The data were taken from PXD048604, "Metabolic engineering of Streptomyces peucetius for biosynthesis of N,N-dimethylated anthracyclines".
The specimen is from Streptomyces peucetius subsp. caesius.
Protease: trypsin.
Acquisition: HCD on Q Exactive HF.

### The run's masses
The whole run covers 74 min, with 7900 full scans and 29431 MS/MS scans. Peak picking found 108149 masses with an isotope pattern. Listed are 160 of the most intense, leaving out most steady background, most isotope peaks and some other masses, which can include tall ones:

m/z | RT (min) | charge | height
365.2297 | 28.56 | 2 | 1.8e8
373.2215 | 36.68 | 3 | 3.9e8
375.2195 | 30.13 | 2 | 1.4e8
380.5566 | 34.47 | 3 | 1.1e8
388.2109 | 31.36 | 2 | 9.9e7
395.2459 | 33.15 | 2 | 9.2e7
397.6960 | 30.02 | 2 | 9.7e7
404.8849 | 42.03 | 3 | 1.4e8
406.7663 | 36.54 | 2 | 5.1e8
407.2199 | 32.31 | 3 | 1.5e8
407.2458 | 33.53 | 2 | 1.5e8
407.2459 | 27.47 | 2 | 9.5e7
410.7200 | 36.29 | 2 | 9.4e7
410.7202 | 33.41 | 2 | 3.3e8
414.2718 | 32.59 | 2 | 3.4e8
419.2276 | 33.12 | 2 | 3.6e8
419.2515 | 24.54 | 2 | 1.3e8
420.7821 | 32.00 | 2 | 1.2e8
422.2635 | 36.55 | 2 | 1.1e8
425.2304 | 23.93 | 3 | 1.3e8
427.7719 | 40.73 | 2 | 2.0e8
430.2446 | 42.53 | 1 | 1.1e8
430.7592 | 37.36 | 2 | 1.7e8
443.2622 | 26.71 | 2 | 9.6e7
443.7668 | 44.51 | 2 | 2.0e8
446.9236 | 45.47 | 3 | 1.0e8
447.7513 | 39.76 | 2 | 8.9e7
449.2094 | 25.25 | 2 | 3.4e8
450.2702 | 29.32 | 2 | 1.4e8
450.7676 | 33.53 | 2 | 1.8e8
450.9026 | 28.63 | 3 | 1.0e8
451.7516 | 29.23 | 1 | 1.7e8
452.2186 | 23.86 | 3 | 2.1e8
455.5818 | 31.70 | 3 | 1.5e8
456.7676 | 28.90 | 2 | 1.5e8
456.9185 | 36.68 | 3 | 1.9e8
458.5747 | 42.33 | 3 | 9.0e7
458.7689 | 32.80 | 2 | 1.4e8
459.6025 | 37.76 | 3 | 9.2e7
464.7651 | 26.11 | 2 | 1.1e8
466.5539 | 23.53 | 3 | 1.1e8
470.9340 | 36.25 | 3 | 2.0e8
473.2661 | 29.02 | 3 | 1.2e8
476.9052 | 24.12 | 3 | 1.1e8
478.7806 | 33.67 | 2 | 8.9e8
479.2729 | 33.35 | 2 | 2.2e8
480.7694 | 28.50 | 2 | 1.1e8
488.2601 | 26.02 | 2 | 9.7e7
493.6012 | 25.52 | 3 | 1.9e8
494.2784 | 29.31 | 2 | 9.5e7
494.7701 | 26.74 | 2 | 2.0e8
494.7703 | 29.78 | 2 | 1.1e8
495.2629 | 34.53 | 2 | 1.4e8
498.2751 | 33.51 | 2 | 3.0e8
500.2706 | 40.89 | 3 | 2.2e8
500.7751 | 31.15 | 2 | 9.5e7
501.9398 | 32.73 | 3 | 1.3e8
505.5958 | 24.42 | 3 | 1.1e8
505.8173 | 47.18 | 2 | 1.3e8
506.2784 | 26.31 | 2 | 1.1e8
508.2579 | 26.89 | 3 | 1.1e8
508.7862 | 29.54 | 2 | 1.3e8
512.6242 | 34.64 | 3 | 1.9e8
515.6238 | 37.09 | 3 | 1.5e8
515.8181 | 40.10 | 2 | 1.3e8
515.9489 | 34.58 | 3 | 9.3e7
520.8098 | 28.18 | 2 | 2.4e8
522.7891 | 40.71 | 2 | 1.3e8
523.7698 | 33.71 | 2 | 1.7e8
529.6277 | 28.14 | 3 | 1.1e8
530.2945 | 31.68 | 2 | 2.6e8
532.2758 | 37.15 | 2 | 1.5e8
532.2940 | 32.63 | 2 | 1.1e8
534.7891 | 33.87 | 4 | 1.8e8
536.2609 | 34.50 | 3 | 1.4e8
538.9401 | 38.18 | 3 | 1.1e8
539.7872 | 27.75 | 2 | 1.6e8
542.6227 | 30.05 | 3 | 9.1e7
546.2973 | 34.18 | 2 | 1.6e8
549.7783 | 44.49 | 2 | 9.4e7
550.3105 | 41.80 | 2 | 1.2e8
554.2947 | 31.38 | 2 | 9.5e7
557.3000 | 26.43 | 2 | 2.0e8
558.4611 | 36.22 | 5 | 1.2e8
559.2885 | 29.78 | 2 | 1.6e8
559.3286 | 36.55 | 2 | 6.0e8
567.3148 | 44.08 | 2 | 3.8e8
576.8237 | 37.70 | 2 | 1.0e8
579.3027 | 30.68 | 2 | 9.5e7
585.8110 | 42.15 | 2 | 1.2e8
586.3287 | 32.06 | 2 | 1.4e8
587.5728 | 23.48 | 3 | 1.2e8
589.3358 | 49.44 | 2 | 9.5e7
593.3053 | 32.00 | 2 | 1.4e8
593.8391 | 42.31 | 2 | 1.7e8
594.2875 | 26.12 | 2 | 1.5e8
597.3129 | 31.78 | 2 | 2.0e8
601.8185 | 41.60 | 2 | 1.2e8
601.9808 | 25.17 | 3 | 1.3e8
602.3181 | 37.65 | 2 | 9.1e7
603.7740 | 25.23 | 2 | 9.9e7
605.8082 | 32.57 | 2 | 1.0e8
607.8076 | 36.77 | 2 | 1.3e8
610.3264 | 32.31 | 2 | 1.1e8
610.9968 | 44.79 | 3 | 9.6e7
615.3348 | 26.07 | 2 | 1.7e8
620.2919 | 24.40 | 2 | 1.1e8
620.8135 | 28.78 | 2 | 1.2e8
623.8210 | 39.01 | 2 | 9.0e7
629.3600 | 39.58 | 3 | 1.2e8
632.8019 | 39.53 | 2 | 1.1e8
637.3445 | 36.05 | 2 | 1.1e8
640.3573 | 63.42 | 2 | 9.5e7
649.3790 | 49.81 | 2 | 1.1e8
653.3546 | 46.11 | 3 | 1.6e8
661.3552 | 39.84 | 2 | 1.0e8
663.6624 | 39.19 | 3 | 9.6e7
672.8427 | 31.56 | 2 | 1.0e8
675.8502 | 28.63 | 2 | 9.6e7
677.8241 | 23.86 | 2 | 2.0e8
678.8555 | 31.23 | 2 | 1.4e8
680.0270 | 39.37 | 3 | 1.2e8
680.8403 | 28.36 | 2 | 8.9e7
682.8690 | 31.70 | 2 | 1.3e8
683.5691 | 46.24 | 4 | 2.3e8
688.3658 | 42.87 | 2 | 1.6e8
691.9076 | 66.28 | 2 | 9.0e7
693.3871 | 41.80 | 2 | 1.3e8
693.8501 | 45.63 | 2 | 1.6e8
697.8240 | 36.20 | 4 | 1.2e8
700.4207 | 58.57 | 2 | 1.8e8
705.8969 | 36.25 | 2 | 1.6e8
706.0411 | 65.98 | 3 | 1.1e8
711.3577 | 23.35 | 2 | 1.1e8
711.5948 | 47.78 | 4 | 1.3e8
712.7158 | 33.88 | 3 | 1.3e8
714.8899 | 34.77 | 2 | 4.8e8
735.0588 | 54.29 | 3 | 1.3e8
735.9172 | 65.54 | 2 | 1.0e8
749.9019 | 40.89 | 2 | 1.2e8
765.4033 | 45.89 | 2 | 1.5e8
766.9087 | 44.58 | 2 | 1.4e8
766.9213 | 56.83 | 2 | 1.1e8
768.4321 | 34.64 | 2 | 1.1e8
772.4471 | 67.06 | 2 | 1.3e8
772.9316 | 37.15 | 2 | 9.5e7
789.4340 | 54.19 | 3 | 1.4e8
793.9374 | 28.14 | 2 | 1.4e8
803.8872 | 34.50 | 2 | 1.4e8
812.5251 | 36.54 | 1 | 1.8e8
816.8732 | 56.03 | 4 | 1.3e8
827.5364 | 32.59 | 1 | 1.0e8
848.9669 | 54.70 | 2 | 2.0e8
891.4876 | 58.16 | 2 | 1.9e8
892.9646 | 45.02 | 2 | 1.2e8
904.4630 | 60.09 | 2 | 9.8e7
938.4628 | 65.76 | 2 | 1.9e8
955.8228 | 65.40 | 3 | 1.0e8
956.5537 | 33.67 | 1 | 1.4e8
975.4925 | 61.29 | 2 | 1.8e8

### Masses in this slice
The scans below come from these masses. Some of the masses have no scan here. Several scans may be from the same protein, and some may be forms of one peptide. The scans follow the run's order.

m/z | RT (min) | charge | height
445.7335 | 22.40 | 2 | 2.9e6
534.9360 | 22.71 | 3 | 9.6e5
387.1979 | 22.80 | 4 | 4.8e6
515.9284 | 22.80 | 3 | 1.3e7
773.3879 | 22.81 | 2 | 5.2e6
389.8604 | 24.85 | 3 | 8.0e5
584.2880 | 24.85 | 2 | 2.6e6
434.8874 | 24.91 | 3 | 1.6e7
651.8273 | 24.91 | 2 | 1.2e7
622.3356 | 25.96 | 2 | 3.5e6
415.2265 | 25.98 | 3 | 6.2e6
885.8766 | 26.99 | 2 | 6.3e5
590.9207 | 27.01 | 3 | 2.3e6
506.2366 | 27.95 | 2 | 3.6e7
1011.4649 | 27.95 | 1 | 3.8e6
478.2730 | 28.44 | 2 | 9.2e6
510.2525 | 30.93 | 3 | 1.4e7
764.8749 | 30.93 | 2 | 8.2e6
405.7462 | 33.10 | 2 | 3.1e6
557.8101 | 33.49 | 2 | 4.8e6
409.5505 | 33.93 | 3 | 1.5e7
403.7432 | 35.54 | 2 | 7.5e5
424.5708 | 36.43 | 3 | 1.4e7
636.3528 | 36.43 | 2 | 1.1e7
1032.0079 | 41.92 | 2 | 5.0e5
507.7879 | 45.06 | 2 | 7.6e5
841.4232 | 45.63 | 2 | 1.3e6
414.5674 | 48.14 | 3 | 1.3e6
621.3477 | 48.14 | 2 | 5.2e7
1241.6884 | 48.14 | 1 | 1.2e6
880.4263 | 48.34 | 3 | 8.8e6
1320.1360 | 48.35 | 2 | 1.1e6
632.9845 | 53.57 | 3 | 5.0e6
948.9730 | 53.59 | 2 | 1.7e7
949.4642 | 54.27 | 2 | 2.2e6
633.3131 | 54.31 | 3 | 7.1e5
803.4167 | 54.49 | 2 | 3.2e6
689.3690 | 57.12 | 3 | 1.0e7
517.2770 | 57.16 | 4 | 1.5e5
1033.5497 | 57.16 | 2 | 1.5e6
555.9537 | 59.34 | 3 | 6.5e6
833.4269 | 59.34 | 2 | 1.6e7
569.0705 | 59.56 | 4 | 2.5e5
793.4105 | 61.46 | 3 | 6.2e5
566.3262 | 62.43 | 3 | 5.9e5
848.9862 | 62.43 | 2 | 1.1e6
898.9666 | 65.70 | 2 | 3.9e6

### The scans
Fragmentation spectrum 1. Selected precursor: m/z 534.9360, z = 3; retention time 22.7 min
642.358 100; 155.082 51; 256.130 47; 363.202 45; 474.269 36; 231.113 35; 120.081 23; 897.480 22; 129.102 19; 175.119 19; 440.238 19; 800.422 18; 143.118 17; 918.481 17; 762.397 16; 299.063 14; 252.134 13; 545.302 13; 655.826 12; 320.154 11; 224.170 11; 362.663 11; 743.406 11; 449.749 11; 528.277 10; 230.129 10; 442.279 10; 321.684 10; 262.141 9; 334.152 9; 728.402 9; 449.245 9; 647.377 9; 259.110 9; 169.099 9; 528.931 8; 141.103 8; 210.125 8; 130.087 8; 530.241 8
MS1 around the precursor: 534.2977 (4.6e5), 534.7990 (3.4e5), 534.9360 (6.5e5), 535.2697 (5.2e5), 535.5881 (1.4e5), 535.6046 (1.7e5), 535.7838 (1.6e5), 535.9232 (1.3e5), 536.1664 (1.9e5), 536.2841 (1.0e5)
Top hit: QFQSGHGVDLSK[+57.0215]DK (35%)
Ions assigned:
120.081 immonium F
129.102 y1-18
130.087 y1-17
259.110 b2-17
262.141 y2
334.152 b6-18^2
362.663 b7-18^2
528.277 y9^2
528.931 precursor-18^3
530.241 b5-18
647.377 y5
655.826 y12-17^2
762.397 y6
918.481 y8

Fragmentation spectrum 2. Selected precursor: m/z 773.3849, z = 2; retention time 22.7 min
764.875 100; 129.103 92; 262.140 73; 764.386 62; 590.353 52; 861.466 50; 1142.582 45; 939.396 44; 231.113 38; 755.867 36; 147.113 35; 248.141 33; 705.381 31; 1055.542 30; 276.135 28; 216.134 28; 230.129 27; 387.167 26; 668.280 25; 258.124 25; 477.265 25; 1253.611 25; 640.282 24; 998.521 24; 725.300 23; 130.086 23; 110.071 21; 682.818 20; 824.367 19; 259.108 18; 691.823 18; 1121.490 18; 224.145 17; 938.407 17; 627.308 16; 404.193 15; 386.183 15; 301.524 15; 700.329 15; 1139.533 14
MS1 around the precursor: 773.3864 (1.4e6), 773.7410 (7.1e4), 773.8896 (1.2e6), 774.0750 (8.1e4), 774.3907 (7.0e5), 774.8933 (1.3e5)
Top hit: QFQSGHGVDLSKDK (99%)
Ions assigned:
110.071 immonium H
129.103 y1-18
130.086 y1-17
147.113 y1
216.134 int SK
248.141 a2
258.124 b2-18
259.108 b2-17
262.140 y2
276.135 b2
386.183 b3-18
387.167 b3-17
404.193 b3
477.265 y4
590.353 y5
627.308 y12-17^2
668.280 b6-17
691.823 b13-17^2
700.329 b13^2
705.381 y6
725.300 b7-17
764.386 precursor-18^2
764.875 precursor-17^2
824.367 b8-17
861.466 y8
938.407 b9-18
939.396 b9-17
998.521 y9
1055.542 y10
1139.533 b11-17
1142.582 y11
1253.611 y12-17

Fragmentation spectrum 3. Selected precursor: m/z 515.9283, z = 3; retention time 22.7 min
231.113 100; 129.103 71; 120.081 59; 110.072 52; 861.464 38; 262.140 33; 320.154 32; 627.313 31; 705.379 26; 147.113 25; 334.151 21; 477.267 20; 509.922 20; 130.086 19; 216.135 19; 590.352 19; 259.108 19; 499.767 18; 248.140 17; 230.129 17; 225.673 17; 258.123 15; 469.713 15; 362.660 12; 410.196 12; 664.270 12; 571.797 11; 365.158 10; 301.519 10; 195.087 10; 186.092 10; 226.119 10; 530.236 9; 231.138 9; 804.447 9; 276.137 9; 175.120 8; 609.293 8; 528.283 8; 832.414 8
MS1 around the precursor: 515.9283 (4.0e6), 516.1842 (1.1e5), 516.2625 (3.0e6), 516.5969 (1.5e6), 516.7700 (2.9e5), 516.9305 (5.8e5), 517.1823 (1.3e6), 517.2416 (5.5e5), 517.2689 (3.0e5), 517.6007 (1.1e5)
Same neutral mass as scan 2, at another charge and at about the same time. The peaks in common include that scan's b2, y1, y2, y4, y5, y6 and y8.
Top hit: QFQSGHGVDLSKDK (99%)
Ions assigned:
110.072 immonium H
120.081 immonium F
129.103 y1-18
130.086 y1-17
147.113 y1
195.087 int GH
216.135 int SK
230.129 y4-18^2
248.140 a2
258.123 b2-18
259.108 b2-17
262.140 y2
276.137 b2
334.151 b6-18^2
362.660 b7-18^2
469.713 b9-18^2
477.267 y4
499.767 y9^2
509.922 precursor-18^3
528.283 y10^2
530.236 b5-18
571.797 y11^2
590.352 y5
627.313 y12-17^2
705.379 y6
804.447 y7
861.464 y8

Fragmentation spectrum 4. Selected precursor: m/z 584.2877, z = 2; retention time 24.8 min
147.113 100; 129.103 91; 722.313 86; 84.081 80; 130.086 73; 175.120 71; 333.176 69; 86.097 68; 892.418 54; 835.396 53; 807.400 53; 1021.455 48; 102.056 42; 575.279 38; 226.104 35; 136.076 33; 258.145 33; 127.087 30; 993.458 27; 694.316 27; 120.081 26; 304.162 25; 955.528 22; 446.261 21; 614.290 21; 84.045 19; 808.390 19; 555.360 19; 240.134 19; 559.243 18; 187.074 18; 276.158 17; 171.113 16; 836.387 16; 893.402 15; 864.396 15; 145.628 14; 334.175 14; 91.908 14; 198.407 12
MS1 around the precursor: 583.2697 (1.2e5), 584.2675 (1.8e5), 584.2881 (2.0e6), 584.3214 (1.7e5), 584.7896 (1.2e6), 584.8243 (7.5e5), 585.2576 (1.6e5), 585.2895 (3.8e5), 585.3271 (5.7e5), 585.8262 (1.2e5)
Top hit: RDAESYLGEK (99%)
Ions assigned:
84.045 immonium E-18
84.081 immonium K-17
86.097 immonium L/I
102.056 immonium E
129.103 y1-18
130.086 y1-17
136.076 immonium Y
147.113 y1
171.113 int LG
258.145 y2-18
276.158 y2
333.176 y3
334.175 int YLG
446.261 y4
559.243 b5
575.279 precursor-18^2
694.316 a6
722.313 b6
807.400 y7-18
835.396 b7
892.418 b8
993.458 y9-18
1021.455 b9

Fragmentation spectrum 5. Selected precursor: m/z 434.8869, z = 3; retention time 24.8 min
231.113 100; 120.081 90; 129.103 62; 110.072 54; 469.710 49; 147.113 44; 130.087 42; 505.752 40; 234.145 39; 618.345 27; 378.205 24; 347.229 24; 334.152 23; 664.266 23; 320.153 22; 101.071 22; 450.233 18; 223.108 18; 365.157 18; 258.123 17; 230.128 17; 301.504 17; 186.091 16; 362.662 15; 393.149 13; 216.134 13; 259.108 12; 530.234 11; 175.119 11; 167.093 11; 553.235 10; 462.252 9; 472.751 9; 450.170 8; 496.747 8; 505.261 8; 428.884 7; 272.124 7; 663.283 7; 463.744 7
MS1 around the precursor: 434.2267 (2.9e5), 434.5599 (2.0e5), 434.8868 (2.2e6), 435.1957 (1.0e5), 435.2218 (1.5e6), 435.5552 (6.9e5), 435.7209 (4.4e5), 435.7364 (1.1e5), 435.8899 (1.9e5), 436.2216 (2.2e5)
Compared with scan 2, the neutral mass is about 243.12 Da lighter. Shared peaks include that scan's y1. Shifted by that mass: that scan's y4 to 234.145 (y2 here), y5 to 347.229 (y3 here), y8 to 618.345 (y6 here).
Top hit: QFQSGHGVDLSK (99%)
Ions assigned:
101.071 a1
110.072 immonium H
120.081 immonium F
129.103 y1-18
130.087 y1-17
147.113 y1
216.134 y2-18
234.145 y2
258.123 b2-18
259.108 b2-17
272.124 int GVD
334.152 b6-18^2
347.229 y3
362.662 b7-18^2
378.205 y7^2
428.884 precursor-18^3
450.233 y9^2
462.252 y4
469.710 b9-18^2
505.261 y10-18^2
505.752 y10-17^2
530.234 b5-18
618.345 y6

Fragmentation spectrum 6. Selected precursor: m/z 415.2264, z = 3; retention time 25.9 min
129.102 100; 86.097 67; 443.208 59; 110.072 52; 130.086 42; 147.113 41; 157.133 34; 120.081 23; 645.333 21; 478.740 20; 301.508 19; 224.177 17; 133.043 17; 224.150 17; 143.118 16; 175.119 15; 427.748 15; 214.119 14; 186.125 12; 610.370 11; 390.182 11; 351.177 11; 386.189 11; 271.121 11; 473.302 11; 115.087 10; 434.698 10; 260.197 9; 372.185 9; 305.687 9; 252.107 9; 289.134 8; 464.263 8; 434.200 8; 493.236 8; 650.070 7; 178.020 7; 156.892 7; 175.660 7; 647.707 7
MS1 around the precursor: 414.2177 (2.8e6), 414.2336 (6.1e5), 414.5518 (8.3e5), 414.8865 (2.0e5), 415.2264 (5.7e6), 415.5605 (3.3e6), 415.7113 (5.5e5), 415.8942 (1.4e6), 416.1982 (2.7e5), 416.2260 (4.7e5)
Top hit: C[+57.0215]KTPFHNVIK (99%)
Ions assigned:
86.097 immonium L/I
110.072 immonium H
120.081 immonium F
129.102 y1-18
130.086 y1-17
133.043 a1
147.113 y1
186.125 int NV-28
214.119 int NV
252.107 int HN
260.197 y2
271.121 b2-18
289.134 b2
305.687 y5^2
351.177 int HNV
386.189 b6^2
390.182 b3
427.748 y7^2
434.200 b7-18^2
434.698 b7-17^2
443.208 b7^2
464.263 int HNVI
473.302 y4
610.370 y5

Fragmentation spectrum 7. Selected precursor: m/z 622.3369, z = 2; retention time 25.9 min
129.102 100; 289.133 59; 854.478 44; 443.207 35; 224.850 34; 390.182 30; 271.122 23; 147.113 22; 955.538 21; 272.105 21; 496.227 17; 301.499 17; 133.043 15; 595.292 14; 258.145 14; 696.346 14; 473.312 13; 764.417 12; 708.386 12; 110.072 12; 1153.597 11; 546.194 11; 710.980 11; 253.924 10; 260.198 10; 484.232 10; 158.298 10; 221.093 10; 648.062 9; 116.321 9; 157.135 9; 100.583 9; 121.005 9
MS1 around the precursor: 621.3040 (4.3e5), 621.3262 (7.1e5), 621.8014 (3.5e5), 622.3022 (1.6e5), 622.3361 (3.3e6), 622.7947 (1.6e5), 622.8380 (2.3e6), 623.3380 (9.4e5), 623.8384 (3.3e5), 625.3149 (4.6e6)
Same neutral mass as scan 6, in a different charge state and at about the same time. Shared peaks include scan 6's b2, b3, b7^2, y1, y2 and y4.
Top hit: C[+57.0215]KTPFHNVIK (99%)
Ions assigned:
110.072 immonium H
129.102 y1-18
133.043 a1
147.113 y1
260.198 y2
271.122 b2-18
272.105 b2-17
289.133 b2
390.182 b3
443.207 b7^2
473.312 y4
484.232 b8-17^2
708.386 int PFHNVI
955.538 y8

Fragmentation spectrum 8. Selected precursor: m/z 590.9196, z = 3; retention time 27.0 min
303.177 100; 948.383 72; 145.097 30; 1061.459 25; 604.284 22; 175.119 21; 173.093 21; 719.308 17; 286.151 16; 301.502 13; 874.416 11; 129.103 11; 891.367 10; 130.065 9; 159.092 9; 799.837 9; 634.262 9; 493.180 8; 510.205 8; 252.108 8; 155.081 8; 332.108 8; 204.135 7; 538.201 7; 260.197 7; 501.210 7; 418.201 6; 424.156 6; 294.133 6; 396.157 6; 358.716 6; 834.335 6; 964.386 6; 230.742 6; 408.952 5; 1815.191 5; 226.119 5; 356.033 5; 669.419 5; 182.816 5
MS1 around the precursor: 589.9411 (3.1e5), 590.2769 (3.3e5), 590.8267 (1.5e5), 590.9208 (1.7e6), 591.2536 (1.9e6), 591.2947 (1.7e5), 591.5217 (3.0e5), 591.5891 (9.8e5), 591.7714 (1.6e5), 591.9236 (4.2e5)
Top hit: ATNGDNHLGGDDWDQR (99%)
Ions assigned:
145.097 a2
155.081 b2-18
159.092 immonium W
173.093 b2
175.119 y1
252.108 int NH
286.151 y2-17
294.133 y4-17^2
303.177 y2
418.201 y3
424.156 int GDNH
604.284 y4
719.308 y5
799.837 y14^2
834.335 y6
891.367 y7
948.383 y8
1061.459 y9

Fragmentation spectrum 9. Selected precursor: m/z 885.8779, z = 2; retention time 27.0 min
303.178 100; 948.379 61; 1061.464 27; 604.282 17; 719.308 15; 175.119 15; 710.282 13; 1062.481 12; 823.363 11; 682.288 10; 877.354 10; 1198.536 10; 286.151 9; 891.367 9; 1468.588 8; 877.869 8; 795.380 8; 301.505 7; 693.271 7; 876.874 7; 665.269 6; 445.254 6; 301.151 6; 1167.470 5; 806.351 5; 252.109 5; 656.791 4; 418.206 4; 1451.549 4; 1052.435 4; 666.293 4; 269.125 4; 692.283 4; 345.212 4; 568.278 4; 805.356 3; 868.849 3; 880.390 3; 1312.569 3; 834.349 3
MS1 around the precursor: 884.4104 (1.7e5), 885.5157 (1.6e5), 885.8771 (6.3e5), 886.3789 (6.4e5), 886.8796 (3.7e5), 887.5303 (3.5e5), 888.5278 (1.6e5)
The same neutral mass as scan 8, in a different charge state and at about the same time. Recurring here: that scan's y2, y3, y4, y5, y6, y7, y8 and y9.
Top hit: ATNGDNHLGGDDWDQR (99%)
Ions assigned:
175.119 y1
252.109 int NH
269.125 b3-18
286.151 y2-17
303.178 y2
418.206 y3
604.282 y4
656.791 y11^2
682.288 a7
692.283 b7-18
693.271 b7-17
710.282 b7
719.308 y5
795.380 a8
805.356 b8-18
806.351 b8-17
823.363 b8
834.349 y6
876.874 precursor-18^2
877.354 precursor-17^2
880.390 b9
891.367 y7
948.379 y8
1052.435 b11
1061.464 y9
1167.470 b12
1198.536 y10
1312.569 y11
1451.549 b14-17
1468.588 b14

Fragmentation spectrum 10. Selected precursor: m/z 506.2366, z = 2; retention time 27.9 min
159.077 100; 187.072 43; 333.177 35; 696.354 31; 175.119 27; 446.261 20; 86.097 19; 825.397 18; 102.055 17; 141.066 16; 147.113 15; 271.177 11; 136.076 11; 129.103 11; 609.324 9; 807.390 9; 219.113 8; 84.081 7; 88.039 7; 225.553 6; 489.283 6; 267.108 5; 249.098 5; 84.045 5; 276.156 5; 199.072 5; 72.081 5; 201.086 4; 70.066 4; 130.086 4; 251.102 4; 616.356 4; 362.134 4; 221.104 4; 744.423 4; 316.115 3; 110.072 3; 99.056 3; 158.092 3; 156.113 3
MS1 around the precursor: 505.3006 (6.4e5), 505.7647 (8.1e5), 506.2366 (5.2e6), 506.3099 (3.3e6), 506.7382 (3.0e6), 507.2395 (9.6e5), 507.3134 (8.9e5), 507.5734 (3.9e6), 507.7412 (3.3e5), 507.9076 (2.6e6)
Relative to scan 4, the neutral mass is about 156.10 Da lighter. Shared peaks include scan 4's y1, y2, y3 and y4.
Top hit: DAESYLGEK (99%)
Ions assigned:
84.045 immonium E-18
84.081 immonium K-17
86.097 immonium L/I
88.039 a1
102.055 immonium E
129.103 y1-18
130.086 y1-17
136.076 immonium Y
147.113 y1
159.077 a2
187.072 b2
201.086 int AE
251.102 int SY
276.156 y2
316.115 b3
333.177 y3
446.261 y4
609.324 y5
696.354 y6
807.390 y7-18
825.397 y7

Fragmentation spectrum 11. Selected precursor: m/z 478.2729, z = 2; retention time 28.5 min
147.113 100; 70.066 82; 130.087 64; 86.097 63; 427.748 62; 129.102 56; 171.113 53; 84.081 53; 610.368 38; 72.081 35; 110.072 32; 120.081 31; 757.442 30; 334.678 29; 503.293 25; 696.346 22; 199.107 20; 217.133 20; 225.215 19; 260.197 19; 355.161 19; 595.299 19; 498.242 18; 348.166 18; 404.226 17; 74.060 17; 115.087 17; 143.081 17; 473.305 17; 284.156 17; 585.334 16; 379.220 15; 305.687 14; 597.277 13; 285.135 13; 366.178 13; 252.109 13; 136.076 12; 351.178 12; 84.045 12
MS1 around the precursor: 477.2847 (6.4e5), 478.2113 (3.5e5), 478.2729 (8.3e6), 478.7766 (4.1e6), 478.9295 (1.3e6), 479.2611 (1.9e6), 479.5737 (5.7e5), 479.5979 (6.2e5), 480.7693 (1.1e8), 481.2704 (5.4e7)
Relative to scan 6, the neutral mass is about 288.13 Da lighter. Recurring here: that scan's y1, y2, y4, y5, y5^2 and y7^2.
Top hit: TPFHNVIK (99%)
Ions assigned:
70.066 immonium P
72.081 immonium V
74.060 a1
84.081 immonium K-17
86.097 immonium L/I
110.072 immonium H
120.081 immonium F
129.102 y1-18
130.087 y1-17
147.113 y1
171.113 a2
199.107 b2
252.109 int HN
260.197 y2
285.135 int FH
305.687 y5^2
351.178 int HNV
379.220 y6^2
427.748 y7^2
473.305 y4
498.242 int FHNV
595.299 int PFHNV
597.277 b5
610.368 y5
696.346 b6
757.442 y6

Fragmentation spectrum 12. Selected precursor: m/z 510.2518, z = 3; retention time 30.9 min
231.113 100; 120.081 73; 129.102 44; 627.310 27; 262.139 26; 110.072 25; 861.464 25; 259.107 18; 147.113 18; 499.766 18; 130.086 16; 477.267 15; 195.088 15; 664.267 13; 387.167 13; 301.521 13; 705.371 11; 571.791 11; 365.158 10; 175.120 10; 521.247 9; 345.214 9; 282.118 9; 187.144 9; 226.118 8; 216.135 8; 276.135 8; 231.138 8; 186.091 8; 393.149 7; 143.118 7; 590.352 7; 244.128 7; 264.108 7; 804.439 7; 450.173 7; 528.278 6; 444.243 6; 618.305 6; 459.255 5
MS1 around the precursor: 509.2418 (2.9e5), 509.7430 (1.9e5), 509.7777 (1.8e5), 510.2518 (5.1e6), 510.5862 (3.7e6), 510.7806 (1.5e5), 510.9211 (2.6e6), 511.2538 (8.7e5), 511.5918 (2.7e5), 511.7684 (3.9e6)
Compared with scan 2, this peptide measures about 17.02 Da lighter. Recurring here: scan 2's y1, y2, y4, y5, y6 and y8. Shifted by that mass: that scan's b2 to 259.107, b3 to 387.167.
Top hit: [-17.0265]-QFQSGHGVDLSKDK (99%)
Ions assigned:
110.072 immonium H
120.081 immonium F
129.102 y1-18
130.086 y1-17
147.113 y1
195.088 int GH
216.135 int SK
231.113 a2
244.128 y2-18
259.107 b2
262.139 y2
264.108 int SGH-18
276.135 int FQ
282.118 int SGH
387.167 b3
444.243 int DLSK
459.255 y4-18
477.267 y4
499.766 y9^2
528.278 y10^2
571.791 y11^2
590.352 y5
627.310 y12-17^2
705.371 y6
804.439 y7
861.464 y8

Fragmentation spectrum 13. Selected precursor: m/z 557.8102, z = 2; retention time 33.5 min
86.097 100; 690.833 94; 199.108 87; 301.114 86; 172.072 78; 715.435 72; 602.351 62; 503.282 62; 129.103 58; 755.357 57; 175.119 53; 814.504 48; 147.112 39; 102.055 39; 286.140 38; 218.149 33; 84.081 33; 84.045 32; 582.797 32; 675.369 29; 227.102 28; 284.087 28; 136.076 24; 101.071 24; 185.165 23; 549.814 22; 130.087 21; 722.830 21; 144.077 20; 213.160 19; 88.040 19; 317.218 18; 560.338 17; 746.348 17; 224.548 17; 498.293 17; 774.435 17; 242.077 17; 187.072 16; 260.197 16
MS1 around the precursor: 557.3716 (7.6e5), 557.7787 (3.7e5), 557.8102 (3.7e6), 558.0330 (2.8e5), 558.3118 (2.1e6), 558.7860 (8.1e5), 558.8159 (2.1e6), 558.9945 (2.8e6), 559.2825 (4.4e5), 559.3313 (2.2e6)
Top hit: NGEVLVGEVAK (99%)
Ions assigned:
84.045 immonium E-18
84.081 immonium K-17
86.097 immonium L/I
102.055 immonium E
129.103 y1-18
130.087 y1-17
144.077 a2
147.112 y1
172.072 b2
185.165 int VL-28
187.072 int GE
213.160 int VL
218.149 y2
284.087 b3-17
286.140 int GEV
301.114 b3
317.218 y3
503.282 y5
602.351 y6
715.435 y7
814.504 y8

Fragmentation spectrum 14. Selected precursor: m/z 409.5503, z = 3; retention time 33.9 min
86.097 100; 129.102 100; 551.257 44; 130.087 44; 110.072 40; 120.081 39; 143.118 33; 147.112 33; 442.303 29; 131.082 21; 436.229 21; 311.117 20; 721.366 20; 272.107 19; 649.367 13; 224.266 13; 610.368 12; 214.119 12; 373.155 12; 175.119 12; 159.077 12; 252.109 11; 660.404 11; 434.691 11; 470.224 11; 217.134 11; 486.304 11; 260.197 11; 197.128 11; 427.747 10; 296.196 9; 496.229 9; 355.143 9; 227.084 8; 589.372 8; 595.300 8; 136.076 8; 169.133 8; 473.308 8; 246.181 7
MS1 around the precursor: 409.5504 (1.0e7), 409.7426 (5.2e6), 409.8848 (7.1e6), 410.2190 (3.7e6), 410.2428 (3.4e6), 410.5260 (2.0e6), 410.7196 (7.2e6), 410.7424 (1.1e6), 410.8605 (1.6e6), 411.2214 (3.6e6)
Relative to scan 6, this peptide measures about 17.03 Da lighter. The peaks in common include that scan's y1, y2, y4, y5 and y7^2. Moved by the same mass, divided by the ion's charge: scan 6's b2 to 272.107, b3 to 373.155, b7^2 to 434.691.
Top hit: C[+39.9949]KTPFHNVIK (75%)
Ions assigned:
86.097 immonium L/I
110.072 immonium H
120.081 immonium F
129.102 y1-18
130.087 y1-17
147.112 y1
214.119 int NV
252.109 int HN
260.197 y2
272.107 b2
355.143 b3-18
373.155 b3
427.747 y7^2
434.691 b7^2
473.308 y4
496.229 int PFHN
595.300 int PFHNV
610.368 y5

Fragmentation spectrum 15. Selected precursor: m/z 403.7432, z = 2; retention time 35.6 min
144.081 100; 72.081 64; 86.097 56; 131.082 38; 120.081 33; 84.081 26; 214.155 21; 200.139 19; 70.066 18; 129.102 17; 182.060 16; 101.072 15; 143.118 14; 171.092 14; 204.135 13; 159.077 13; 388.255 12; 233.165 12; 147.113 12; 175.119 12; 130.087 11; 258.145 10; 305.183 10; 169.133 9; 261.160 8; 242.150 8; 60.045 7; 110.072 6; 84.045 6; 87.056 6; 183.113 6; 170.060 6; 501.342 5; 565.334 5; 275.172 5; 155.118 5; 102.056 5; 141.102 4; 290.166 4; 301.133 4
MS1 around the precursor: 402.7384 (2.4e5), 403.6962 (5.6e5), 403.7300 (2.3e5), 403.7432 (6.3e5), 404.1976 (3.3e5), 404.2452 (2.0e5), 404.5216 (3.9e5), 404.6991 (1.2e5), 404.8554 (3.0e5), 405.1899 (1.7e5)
Top hit: SAFILQK (85%)
Ions assigned:
60.045 a1
84.045 immonium Q-17
84.081 immonium K-17
86.097 immonium L/I
101.072 immonium Q
120.081 immonium F
129.102 y1-18
130.087 y1-17
131.082 a2
147.113 y1
159.077 b2
258.145 y2-17
275.172 y2
388.255 y3
501.342 y4

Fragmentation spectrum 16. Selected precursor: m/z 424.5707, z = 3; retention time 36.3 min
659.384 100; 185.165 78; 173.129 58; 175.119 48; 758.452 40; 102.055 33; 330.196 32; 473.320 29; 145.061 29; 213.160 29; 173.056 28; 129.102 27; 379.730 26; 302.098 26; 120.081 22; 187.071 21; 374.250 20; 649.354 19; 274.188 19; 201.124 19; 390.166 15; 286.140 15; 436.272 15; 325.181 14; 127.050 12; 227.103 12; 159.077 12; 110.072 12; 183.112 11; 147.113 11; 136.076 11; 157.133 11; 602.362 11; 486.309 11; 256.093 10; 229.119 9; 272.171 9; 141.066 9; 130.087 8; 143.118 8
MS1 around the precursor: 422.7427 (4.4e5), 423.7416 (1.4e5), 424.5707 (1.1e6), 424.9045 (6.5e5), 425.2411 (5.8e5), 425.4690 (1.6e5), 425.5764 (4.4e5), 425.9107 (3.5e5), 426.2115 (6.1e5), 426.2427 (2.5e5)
Top hit: N[+0.9840]GEVLVGEVAKR (98%)
Ions assigned:
102.055 immonium E
145.061 a2
159.077 int GE-28
173.056 b2
175.119 y1
185.165 int VL-28
187.071 int GE
201.124 int EV-28
213.160 int VL
229.119 int EV
286.140 int GEV
302.098 b3
330.196 y6^2
374.250 y3
379.730 y7^2
436.272 y8^2
473.320 y4
602.362 y5
659.384 y6
758.452 y7

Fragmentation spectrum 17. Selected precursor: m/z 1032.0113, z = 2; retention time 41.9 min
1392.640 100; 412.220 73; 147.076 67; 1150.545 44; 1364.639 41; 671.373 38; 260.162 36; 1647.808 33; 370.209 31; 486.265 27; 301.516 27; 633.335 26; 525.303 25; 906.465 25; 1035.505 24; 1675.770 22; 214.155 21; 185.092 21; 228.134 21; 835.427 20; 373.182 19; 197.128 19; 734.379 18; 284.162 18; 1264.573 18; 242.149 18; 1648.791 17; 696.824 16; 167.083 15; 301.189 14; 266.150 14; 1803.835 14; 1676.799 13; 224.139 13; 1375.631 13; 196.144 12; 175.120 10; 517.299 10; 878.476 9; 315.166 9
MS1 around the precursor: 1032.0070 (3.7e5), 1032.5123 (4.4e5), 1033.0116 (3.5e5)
Top hit: RSEIFTTAEDNQPSVQIQ (99%)
Ions assigned:
147.076 y1
167.083 int PS-18
185.092 int PS
228.134 int VQ
242.149 y2-18
260.162 y2
266.150 int PSV-18
284.162 int PSV
315.166 int SVQ
370.209 y3-18
373.182 b3
412.220 int QPSV
486.265 b4
525.303 int PSVQI
633.335 b5
671.373 y6
696.824 b12^2
734.379 b6
835.427 b7
906.465 b8
1035.505 b9
1150.545 b10
1264.573 b11
1364.639 a12
1375.631 b12-17
1392.640 b12
1675.770 b15
1803.835 b16

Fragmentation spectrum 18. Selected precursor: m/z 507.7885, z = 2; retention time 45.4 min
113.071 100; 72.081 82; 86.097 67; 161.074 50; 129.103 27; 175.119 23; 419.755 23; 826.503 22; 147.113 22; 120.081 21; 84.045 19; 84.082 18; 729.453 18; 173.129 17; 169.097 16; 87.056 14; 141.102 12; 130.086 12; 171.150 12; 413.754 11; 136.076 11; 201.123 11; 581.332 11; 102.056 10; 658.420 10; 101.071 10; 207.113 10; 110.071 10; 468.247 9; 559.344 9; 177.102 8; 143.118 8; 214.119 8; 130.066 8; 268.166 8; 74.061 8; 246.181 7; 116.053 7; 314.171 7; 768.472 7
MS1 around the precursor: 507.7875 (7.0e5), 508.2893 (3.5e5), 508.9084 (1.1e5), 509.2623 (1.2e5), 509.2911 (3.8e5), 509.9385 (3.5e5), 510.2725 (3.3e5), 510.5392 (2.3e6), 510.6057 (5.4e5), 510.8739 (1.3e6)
Top hit: [+57.0215]-MPAVAELVK (80%); alternatively M[+57.0215]PAVAELVK (10%)
The site of the modification is ambiguous.
Ions assigned, assuming the first:
72.081 immonium V
84.045 immonium E-18
84.082 immonium K-17
86.097 immonium L/I
102.056 immonium E
129.103 y1-18
130.086 y1-17
141.102 int PA-28
147.113 y1
161.074 a1
169.097 int PA
246.181 y2
268.166 int PAV
314.171 int AEL
413.754 y8^2
468.247 int PAVAE
559.344 y5
581.332 int PAVAEL
729.453 y7
826.503 y8

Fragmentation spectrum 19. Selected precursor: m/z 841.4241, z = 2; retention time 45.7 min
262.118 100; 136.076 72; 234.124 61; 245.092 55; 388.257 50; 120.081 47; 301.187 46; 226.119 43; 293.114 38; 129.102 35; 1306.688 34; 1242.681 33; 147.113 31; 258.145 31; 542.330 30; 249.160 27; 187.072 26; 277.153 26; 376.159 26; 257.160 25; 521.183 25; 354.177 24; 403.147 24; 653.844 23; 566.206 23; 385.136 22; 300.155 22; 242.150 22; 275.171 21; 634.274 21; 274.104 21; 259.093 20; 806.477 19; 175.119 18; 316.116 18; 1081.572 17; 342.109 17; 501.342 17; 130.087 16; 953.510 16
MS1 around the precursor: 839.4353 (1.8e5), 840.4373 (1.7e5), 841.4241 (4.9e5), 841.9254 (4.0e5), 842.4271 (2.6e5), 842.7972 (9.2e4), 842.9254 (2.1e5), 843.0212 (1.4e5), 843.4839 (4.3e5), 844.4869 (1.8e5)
Compared with scan 15, the neutral mass is about 875.36 Da heavier. Recurring here: that scan's y1, y2, y3 and y4.
Top hit: NFNPQQM[+15.9949]SAFILQK (99%)
Ions assigned:
120.081 immonium F
129.102 y1-18
130.087 y1-17
147.113 y1
226.119 int PQ
234.124 a2
242.150 int LQ
245.092 b2-17
257.160 y2-18
258.145 y2-17
262.118 b2
275.171 y2
354.177 int PQQ
376.159 b3
388.257 y3
501.342 y4
653.844 y11^2
806.477 y7
953.510 y8
1081.572 y9
1242.681 y11-64
1306.688 y11

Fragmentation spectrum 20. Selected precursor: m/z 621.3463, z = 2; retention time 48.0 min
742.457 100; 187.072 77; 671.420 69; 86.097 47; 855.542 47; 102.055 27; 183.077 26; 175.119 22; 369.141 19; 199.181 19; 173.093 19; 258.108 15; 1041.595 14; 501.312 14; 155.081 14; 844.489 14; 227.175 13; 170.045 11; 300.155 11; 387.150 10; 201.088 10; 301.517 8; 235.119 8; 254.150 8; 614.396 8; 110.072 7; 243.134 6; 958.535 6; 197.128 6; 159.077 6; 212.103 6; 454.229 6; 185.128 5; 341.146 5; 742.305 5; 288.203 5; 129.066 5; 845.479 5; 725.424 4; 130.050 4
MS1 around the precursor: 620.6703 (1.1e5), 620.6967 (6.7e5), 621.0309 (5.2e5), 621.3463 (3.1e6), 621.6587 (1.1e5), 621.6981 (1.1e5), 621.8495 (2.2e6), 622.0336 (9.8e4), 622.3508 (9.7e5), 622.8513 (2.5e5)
Top hit: EAGEIAGLNVLR (99%)
Ions assigned:
86.097 immonium L/I
102.055 a1
129.066 int AG
159.077 int GE-28
173.093 a2
175.119 y1
183.077 b2-18
185.128 int IA
187.072 int GE
201.088 b2
243.134 int EI
258.108 b3
288.203 y2
300.155 int GEI
369.141 b4-18
387.150 b4
501.312 y4
614.396 y5
671.420 y6
725.424 y7-17
742.457 y7
855.542 y8
1041.595 y10

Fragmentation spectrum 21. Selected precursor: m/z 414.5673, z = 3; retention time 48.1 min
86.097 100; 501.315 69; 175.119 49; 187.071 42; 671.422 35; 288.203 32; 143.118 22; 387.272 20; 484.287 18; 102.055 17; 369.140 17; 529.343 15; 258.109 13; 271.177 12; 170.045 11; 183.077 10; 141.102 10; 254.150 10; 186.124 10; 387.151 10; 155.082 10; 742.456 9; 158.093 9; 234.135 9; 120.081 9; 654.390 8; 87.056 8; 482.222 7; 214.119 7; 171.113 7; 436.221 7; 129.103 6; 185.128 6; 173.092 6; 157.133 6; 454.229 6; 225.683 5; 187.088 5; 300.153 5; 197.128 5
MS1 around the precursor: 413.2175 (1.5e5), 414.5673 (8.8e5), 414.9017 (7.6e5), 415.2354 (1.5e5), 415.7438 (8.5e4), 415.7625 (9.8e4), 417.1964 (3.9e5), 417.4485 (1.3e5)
Same neutral mass as scan 20, at another charge and at about the same time. The peaks in common include scan 20's b3, b4, y1, y2, y4, y6 and y7.
Top hit: EAGEIAGLNVLR (99%)
Ions assigned:
86.097 immonium L/I
87.056 immonium N
102.055 a1
143.118 int GL-28
157.133 int IA-28
158.093 y1-17
171.113 int GL
173.092 a2
175.119 y1
183.077 b2-18
185.128 int IA
186.124 int NV-28
187.071 int GE
214.119 int NV
258.109 b3
271.177 y2-17
288.203 y2
369.140 b4-18
387.151 b4
387.272 y3
482.222 b5-18
484.287 y4-17
501.315 y4
654.390 y6-17
671.422 y6
742.456 y7

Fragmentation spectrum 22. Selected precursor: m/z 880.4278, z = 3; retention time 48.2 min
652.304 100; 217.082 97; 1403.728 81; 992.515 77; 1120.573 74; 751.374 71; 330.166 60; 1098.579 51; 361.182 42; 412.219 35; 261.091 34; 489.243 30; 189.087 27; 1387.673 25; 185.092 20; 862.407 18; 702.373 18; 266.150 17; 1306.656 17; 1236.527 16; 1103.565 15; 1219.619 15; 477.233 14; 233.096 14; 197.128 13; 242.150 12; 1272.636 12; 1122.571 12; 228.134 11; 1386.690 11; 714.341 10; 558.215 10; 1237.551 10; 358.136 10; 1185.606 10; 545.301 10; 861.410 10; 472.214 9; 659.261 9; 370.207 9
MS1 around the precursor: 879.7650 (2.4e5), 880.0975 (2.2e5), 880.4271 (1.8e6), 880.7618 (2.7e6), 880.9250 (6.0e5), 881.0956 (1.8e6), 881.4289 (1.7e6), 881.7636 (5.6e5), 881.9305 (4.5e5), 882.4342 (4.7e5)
Top hit: SEIFTTAEDNQPSVQIQVYQGER (99%)
Ions assigned:
185.092 int PS
189.087 a2
217.082 b2
228.134 int VQ
242.150 int QI
330.166 b3
358.136 int DNQ
361.182 y3
370.207 int QIQ
412.219 int QPSV
472.214 y4-17
477.233 b4
489.243 y4
652.304 y5
702.373 y12^2
751.374 y6
862.407 y7-17
992.515 y8
1120.573 y9
1236.527 b11
1386.690 y12-17
1403.728 y12
Looks chimeric with: MEIDSSPVEIDELQR, charge 2, m/z 880.92; its peaks: b2 261.091, y4 545.301, y9 1098.579, y10 1185.606, y11 1272.636, y12 1387.673

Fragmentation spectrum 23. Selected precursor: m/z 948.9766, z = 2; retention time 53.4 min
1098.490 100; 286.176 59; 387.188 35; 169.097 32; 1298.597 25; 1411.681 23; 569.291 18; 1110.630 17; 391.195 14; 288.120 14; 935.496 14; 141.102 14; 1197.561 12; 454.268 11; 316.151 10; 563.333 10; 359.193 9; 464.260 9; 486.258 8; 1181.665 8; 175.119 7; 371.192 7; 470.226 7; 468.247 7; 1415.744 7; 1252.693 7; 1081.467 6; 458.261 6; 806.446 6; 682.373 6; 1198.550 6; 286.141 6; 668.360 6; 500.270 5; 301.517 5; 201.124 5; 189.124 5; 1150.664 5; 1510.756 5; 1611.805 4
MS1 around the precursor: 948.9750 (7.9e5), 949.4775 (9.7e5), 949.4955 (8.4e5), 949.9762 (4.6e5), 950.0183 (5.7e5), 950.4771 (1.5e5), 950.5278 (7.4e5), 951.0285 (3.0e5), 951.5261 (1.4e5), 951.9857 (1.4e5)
Top hit: VTDAVITVPAYFNDSER (99%)
Ions assigned:
141.102 int PA-28
169.097 int PA
175.119 y1
201.124 b2
286.141 int DAV
288.120 int TDA
316.151 b3
359.193 a4
387.188 b4
391.195 y3
458.261 a5
468.247 b5-18
486.258 b5
682.373 b7-18
1081.467 y9-17
1098.490 y9
1197.561 y10
1298.597 y11
1411.681 y12
1510.756 y13

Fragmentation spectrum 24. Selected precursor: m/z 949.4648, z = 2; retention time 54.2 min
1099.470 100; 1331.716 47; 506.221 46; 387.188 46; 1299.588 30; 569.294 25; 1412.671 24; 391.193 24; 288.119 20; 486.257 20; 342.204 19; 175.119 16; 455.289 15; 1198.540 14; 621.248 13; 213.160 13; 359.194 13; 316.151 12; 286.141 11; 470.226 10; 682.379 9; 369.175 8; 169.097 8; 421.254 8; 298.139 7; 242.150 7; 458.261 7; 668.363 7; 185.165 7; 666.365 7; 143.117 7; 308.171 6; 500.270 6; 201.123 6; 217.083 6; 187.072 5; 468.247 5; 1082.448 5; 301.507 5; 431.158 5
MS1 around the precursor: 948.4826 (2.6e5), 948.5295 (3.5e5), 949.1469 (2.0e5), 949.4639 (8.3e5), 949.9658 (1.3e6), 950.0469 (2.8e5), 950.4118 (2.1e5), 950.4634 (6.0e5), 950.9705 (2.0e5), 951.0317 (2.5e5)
Against scan 23, this peptide measures about 0.98 Da heavier. The peaks in common include scan 23's b2, b3, b4, b5, y1 and y3. Shifted by that mass: scan 23's y9 to 1099.470, y10 to 1198.540, y11 to 1299.588, y12 to 1412.671.
Top hit: VTDAVITVPAYFN[+0.9840]DSER (99%)
Ions assigned:
169.097 int PA
175.119 y1
185.165 int VI-28
187.072 int DA
201.123 b2
213.160 int VI
217.083 int TD
286.141 int DAV
288.119 int TDA
298.139 b3-18
316.151 b3
359.194 a4
369.175 b4-18
387.188 b4
391.193 y3
458.261 a5
468.247 b5-18
486.257 b5
506.221 y4
621.248 y5
682.379 b7-18
1082.448 y9-17
1099.470 y9
1198.540 y10
1299.588 y11
1412.671 y12

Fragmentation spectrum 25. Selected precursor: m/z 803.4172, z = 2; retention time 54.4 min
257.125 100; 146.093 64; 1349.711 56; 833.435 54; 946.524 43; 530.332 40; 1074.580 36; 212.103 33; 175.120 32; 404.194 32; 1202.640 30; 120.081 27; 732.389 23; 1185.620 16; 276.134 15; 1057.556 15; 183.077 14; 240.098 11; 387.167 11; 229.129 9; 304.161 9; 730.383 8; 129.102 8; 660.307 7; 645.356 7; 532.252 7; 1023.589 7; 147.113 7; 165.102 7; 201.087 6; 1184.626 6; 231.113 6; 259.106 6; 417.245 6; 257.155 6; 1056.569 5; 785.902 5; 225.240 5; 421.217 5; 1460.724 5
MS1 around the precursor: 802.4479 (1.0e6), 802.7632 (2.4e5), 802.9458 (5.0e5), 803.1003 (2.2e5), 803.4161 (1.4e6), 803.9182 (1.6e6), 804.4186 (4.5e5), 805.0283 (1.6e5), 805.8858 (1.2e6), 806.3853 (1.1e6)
Top hit: [+57.0215]-AQFQQLTSDLLER (70%)
Ions assigned:
120.081 immonium F
175.120 y1
229.129 a2
240.098 b2-17
257.125 b2
276.134 int QF
304.161 y2
387.167 b3-17
404.194 b3
417.245 y3
530.332 y4
532.252 b4
645.356 y5
660.307 b5
730.383 y12-18^2
732.389 y6
833.435 y7
946.524 y8
1056.569 y9-18
1057.556 y9-17
1074.580 y9
1184.626 y10-18
1185.620 y10-17
1202.640 y10
1349.711 y11
1460.724 y12-17

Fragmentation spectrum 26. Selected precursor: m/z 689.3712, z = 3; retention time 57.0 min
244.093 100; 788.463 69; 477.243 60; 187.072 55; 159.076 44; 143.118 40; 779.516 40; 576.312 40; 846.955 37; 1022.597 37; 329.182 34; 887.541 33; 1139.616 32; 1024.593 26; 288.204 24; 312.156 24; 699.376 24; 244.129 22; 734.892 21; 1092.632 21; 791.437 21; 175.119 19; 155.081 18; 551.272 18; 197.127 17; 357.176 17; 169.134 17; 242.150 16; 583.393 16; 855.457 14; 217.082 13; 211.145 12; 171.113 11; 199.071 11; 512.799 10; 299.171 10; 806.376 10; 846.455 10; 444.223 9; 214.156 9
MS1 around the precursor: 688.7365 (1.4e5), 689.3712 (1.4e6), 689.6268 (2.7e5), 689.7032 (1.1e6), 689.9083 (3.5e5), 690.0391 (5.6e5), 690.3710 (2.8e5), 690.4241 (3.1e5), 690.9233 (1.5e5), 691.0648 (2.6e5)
Top hit: DAGIQLSEIDHVVLVGGSTR (99%)
Ions assigned:
143.118 int GI-28
159.076 a2
171.113 int GI
175.119 y1
187.072 b2
199.071 int SE-18
214.156 int IQ-28
217.082 int SE
242.150 int IQ
244.093 b3
299.171 int GIQ
329.182 a4
357.176 b4
477.243 y5
512.799 y10^2
576.312 y6
734.892 y14^2
788.463 y8
791.437 y15^2
846.455 y16-18^2
846.955 y16-17^2
855.457 y16^2
1024.593 y10
1139.616 y11

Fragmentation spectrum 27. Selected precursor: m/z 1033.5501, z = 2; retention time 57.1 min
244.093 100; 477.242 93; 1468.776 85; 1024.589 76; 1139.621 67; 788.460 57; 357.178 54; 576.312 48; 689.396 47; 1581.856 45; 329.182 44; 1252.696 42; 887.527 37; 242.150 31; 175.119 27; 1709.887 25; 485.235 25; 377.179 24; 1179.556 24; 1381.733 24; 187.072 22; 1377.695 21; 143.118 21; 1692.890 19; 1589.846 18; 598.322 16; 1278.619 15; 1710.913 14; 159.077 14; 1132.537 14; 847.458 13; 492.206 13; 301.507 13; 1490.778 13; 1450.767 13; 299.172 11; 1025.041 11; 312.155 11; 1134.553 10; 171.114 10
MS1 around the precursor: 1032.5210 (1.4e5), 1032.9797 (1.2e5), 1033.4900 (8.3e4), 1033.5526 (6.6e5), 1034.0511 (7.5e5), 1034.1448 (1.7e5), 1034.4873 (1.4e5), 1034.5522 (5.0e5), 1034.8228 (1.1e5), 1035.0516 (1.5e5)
The same neutral mass as scan 26, at another charge and at about the same time. The peaks in common include scan 26's b3, b4, y1, y5, y6, y8, y10 and y11.
Top hit: DAGIQLSEIDHVVLVGGSTR (99%)
Ions assigned:
143.118 int GI-28
159.077 a2
171.114 int GI
175.119 y1
187.072 b2
242.150 int IQ
244.093 b3
299.172 int GIQ
329.182 a4
357.178 b4
477.242 y5
485.235 b5
576.312 y6
598.322 b6
689.396 y7
788.460 y8
887.527 y9
1024.589 y10
1025.041 precursor-17^2
1139.621 y11
1179.556 b11
1252.696 y12
1278.619 b12
1377.695 b13
1381.733 y13
1450.767 y14-18
1468.776 y14
1490.778 b14
1581.856 y15
1589.846 b15
1692.890 y16-17
1709.887 y16

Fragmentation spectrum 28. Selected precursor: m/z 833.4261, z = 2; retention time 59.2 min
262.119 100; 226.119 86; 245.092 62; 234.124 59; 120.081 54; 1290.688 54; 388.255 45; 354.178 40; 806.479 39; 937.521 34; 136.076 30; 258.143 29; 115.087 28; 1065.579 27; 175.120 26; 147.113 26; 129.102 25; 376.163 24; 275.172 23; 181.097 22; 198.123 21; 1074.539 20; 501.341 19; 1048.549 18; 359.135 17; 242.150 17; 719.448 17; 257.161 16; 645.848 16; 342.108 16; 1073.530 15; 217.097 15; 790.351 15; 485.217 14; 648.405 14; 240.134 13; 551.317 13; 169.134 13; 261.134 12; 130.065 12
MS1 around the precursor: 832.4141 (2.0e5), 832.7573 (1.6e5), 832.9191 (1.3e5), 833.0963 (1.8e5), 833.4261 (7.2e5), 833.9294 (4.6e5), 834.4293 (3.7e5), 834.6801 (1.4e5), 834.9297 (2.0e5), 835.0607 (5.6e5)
Relative to scan 19, the neutral mass is about 16.00 Da lighter. Recurring here: scan 19's b2, b3, y1, y2, y3, y4 and y7. Moved by the same mass, divided by the ion's charge: scan 19's y8 to 937.521, y9 to 1065.579, y11 to 1290.688, y11^2 to 645.848.
Top hit: NFNPQQMSAFILQK (99%)
Ions assigned:
120.081 immonium F
129.102 y1-18
147.113 y1
198.123 int PQ-28
226.119 int PQ
234.124 a2
242.150 int LQ
245.092 b2-17
257.161 y2-18
258.143 y2-17
262.119 b2
275.172 y2
354.178 int PQQ
359.135 b3-17
376.163 b3
388.255 y3
485.217 int PQQM
501.341 y4
645.848 y11^2
648.405 y5
719.448 y6
806.479 y7
937.521 y8
1048.549 y9-17
1065.579 y9
1290.688 y11

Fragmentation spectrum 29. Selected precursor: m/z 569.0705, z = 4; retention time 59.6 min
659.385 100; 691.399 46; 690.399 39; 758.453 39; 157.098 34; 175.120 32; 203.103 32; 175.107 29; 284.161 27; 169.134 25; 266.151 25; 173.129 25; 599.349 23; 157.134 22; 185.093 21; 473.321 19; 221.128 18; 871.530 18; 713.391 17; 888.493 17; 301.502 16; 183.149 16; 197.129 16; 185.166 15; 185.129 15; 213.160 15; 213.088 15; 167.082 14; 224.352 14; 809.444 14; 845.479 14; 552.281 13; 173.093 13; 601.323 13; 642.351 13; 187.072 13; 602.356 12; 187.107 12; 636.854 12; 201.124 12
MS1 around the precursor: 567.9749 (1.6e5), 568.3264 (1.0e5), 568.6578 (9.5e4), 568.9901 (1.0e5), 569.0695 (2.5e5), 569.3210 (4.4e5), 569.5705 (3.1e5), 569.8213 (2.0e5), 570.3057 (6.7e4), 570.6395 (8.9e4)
Relative to scan 16, the neutral mass is about 1001.56 Da heavier. Recurring here: that scan's y1, y4, y5, y6 and y7.
Top hit: TTPSVVAFAKN[+0.9840]GEVLVGEVAKR (90%)
Ions assigned:
157.098 int VG
175.107 a2
175.120 y1
185.093 b2-18
185.166 int VL-28
187.072 int GE
187.107 int SV
203.103 b2
213.160 int VL
266.151 int PSV-18
284.161 int PSV
473.321 y4
602.356 y5
642.351 y6-17
659.385 y6
691.399 y13-18^2
758.453 y7
809.444 y15^2
871.530 y8

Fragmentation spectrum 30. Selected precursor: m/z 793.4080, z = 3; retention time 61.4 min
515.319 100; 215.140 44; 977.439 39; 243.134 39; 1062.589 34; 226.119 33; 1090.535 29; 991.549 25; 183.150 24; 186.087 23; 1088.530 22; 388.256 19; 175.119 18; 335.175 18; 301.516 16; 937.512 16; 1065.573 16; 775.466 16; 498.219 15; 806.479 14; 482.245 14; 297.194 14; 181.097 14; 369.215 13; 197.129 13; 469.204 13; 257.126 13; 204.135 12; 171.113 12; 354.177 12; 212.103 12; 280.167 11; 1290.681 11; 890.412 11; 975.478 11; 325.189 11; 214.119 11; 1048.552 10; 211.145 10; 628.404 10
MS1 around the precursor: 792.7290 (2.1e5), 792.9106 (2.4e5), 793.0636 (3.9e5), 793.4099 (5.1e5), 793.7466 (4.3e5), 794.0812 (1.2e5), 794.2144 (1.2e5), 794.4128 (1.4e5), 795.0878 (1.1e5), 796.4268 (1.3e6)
Top hit: IELDGK[+57.0215]NFNPQQMSAFILQK (30%); alternatively IELD[+57.0215]GKNFNPQQMSAFILQK (5%)
The site of the modification is ambiguous.
Ions assigned, assuming the first:
215.140 a2
243.134 b2
354.177 int PQQ
388.256 y3
806.479 y7
937.512 y8
1048.552 y9-17
1065.573 y9
1088.530 b9
1290.681 y11

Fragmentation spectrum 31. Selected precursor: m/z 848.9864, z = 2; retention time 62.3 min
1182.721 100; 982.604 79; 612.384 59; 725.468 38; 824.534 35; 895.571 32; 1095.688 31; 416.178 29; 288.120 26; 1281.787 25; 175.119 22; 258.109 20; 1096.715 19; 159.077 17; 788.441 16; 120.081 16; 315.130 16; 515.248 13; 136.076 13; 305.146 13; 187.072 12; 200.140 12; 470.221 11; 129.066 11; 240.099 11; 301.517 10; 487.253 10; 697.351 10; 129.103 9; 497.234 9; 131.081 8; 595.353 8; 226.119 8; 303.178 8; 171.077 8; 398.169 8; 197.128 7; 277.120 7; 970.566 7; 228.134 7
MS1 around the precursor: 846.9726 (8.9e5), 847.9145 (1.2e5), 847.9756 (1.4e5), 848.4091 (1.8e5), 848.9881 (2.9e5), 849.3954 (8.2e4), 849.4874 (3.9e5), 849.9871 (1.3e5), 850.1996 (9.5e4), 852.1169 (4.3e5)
Top hit: TGEQVSLSAVLPVLQR (99%)
Ions assigned:
131.081 a2
159.077 b2
175.119 y1
187.072 int GE
197.128 int PV
200.140 int QV-28
228.134 int QV
240.099 int EQ-18
258.109 int EQ
288.120 b3
303.178 y2
315.130 int GEQ
398.169 b4-18
416.178 b4
487.253 a5
497.234 b5-18
515.248 b5
595.353 y5-17
612.384 y5
697.351 b7-18
725.468 y6
824.534 y7
895.571 y8
982.604 y9
1095.688 y10
1182.721 y11
1281.787 y12

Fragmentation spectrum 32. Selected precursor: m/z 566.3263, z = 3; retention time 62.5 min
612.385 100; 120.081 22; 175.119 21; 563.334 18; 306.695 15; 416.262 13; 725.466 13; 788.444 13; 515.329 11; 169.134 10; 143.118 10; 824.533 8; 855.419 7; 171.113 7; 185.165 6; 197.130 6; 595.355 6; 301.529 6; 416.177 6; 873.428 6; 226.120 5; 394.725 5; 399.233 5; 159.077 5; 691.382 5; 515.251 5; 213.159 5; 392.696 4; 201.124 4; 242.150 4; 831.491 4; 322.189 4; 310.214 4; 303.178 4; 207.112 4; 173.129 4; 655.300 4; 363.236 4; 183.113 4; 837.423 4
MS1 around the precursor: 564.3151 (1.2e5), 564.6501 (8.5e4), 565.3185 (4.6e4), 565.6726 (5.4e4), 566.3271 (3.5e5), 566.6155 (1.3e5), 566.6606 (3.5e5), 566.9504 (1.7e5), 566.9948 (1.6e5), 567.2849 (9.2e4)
The same neutral mass as scan 31, in a different charge state and at about the same time. The peaks in common include that scan's b2, b4, b5, y1, y2, y5, y6 and y7.
Top hit: TGEQVSLSAVLPVLQR (99%)
Ions assigned:
143.118 int AV-28
159.077 b2
169.134 int PV-28
171.113 int AV
173.129 int SL-28
175.119 y1
183.113 int SL-18
185.165 int VL-28
197.130 int PV
201.124 int SL
213.159 int VL
242.150 int LQ
303.178 y2
306.695 y5^2
310.214 int VLP
363.236 y6^2
399.233 y3-17
416.177 b4
416.262 y3
515.251 b5
515.329 y4
595.355 y5-17
612.385 y5
725.466 y6
824.533 y7
855.419 b9-18
873.428 b9

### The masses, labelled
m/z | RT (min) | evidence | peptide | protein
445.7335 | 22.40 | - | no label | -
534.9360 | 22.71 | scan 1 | QFQSGHGVDLSK[+57.0215]DK (only a guess) | dnaK, if the peptide is right
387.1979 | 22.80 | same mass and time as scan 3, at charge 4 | QFQSGHGVDLSKDK | dnaK
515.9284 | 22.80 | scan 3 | QFQSGHGVDLSKDK | dnaK
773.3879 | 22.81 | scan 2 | QFQSGHGVDLSKDK | dnaK
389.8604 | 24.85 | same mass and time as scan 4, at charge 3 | RDAESYLGEK | dnaK
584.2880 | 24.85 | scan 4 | RDAESYLGEK | dnaK
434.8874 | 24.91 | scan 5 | QFQSGHGVDLSK | dnaK
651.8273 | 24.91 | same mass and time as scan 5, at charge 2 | QFQSGHGVDLSK | dnaK
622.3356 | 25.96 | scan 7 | C[+57.0215]KTPFHNVIK | dnaK
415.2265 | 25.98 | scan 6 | C[+57.0215]KTPFHNVIK | dnaK
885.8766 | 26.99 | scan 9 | ATNGDNHLGGDDWDQR | dnaK
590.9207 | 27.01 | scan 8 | ATNGDNHLGGDDWDQR | dnaK
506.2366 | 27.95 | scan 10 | DAESYLGEK | dnaK
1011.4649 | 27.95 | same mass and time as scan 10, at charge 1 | DAESYLGEK | dnaK
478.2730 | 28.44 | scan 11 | TPFHNVIK | dnaK
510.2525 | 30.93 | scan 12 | [-17.0265]-QFQSGHGVDLSKDK | dnaK
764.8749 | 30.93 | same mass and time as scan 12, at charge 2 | [-17.0265]-QFQSGHGVDLSKDK | dnaK
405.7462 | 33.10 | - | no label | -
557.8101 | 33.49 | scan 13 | NGEVLVGEVAK | dnaK
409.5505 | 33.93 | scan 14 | C[+39.9949]KTPFHNVIK (uncertain) | dnaK, if the peptide is right
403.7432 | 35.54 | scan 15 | SAFILQK | dnaK
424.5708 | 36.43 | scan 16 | N[+0.9840]GEVLVGEVAKR | dnaK
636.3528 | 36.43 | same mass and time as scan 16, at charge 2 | N[+0.9840]GEVLVGEVAKR | dnaK
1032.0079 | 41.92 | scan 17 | RSEIFTTAEDNQPSVQIQ | dnaK
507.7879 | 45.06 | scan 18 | [+57.0215]-MPAVAELVK (site uncertain) | dnaK
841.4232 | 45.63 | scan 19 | NFNPQQM[+15.9949]SAFILQK | dnaK
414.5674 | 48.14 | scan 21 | EAGEIAGLNVLR | dnaK
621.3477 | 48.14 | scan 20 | EAGEIAGLNVLR | dnaK
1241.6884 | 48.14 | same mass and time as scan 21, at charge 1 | EAGEIAGLNVLR | dnaK
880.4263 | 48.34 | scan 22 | SEIFTTAEDNQPSVQIQVYQGER | dnaK
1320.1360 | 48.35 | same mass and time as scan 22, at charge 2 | SEIFTTAEDNQPSVQIQVYQGER | dnaK
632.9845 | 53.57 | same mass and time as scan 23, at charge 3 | VTDAVITVPAYFNDSER | dnaK
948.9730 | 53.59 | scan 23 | VTDAVITVPAYFNDSER | dnaK
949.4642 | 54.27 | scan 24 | VTDAVITVPAYFN[+0.9840]DSER | dnaK
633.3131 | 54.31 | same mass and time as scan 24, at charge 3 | VTDAVITVPAYFN[+0.9840]DSER | dnaK
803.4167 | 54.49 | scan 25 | [+57.0215]-AQFQQLTSDLLER (uncertain) | dnaK, if the peptide is right
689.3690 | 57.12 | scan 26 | DAGIQLSEIDHVVLVGGSTR | dnaK
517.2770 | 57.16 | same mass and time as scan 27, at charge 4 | DAGIQLSEIDHVVLVGGSTR | dnaK
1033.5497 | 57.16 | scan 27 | DAGIQLSEIDHVVLVGGSTR | dnaK
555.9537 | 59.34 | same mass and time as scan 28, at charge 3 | NFNPQQMSAFILQK | dnaK
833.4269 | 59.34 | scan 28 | NFNPQQMSAFILQK | dnaK
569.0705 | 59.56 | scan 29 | TTPSVVAFAKN[+0.9840]GEVLVGEVAKR | dnaK
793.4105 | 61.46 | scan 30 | IELDGK[+57.0215]NFNPQQMSAFILQK (only a guess) | dnaK, if the peptide is right
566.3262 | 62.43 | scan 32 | TGEQVSLSAVLPVLQR | -
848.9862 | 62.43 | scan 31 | TGEQVSLSAVLPVLQR | -
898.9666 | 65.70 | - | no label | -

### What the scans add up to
- Scans 2, 3, 4, 5, 6, 7, 8, 9, 10, 11, 12, 13, 15, 16, 17, 18, 19, 20, 21, 22, 23, 24, 26, 27, 28 and 29: 18 peptides of Chaperone protein DnaK (dnaK, A0ABY6IB50). These scans cover residues 35-56, 85-98, 101-127, 132-143, 190-205, 213-226, 286-324 and 393-416 of its 613 residues. Scans 1, 14, 25 and 30 may belong here too.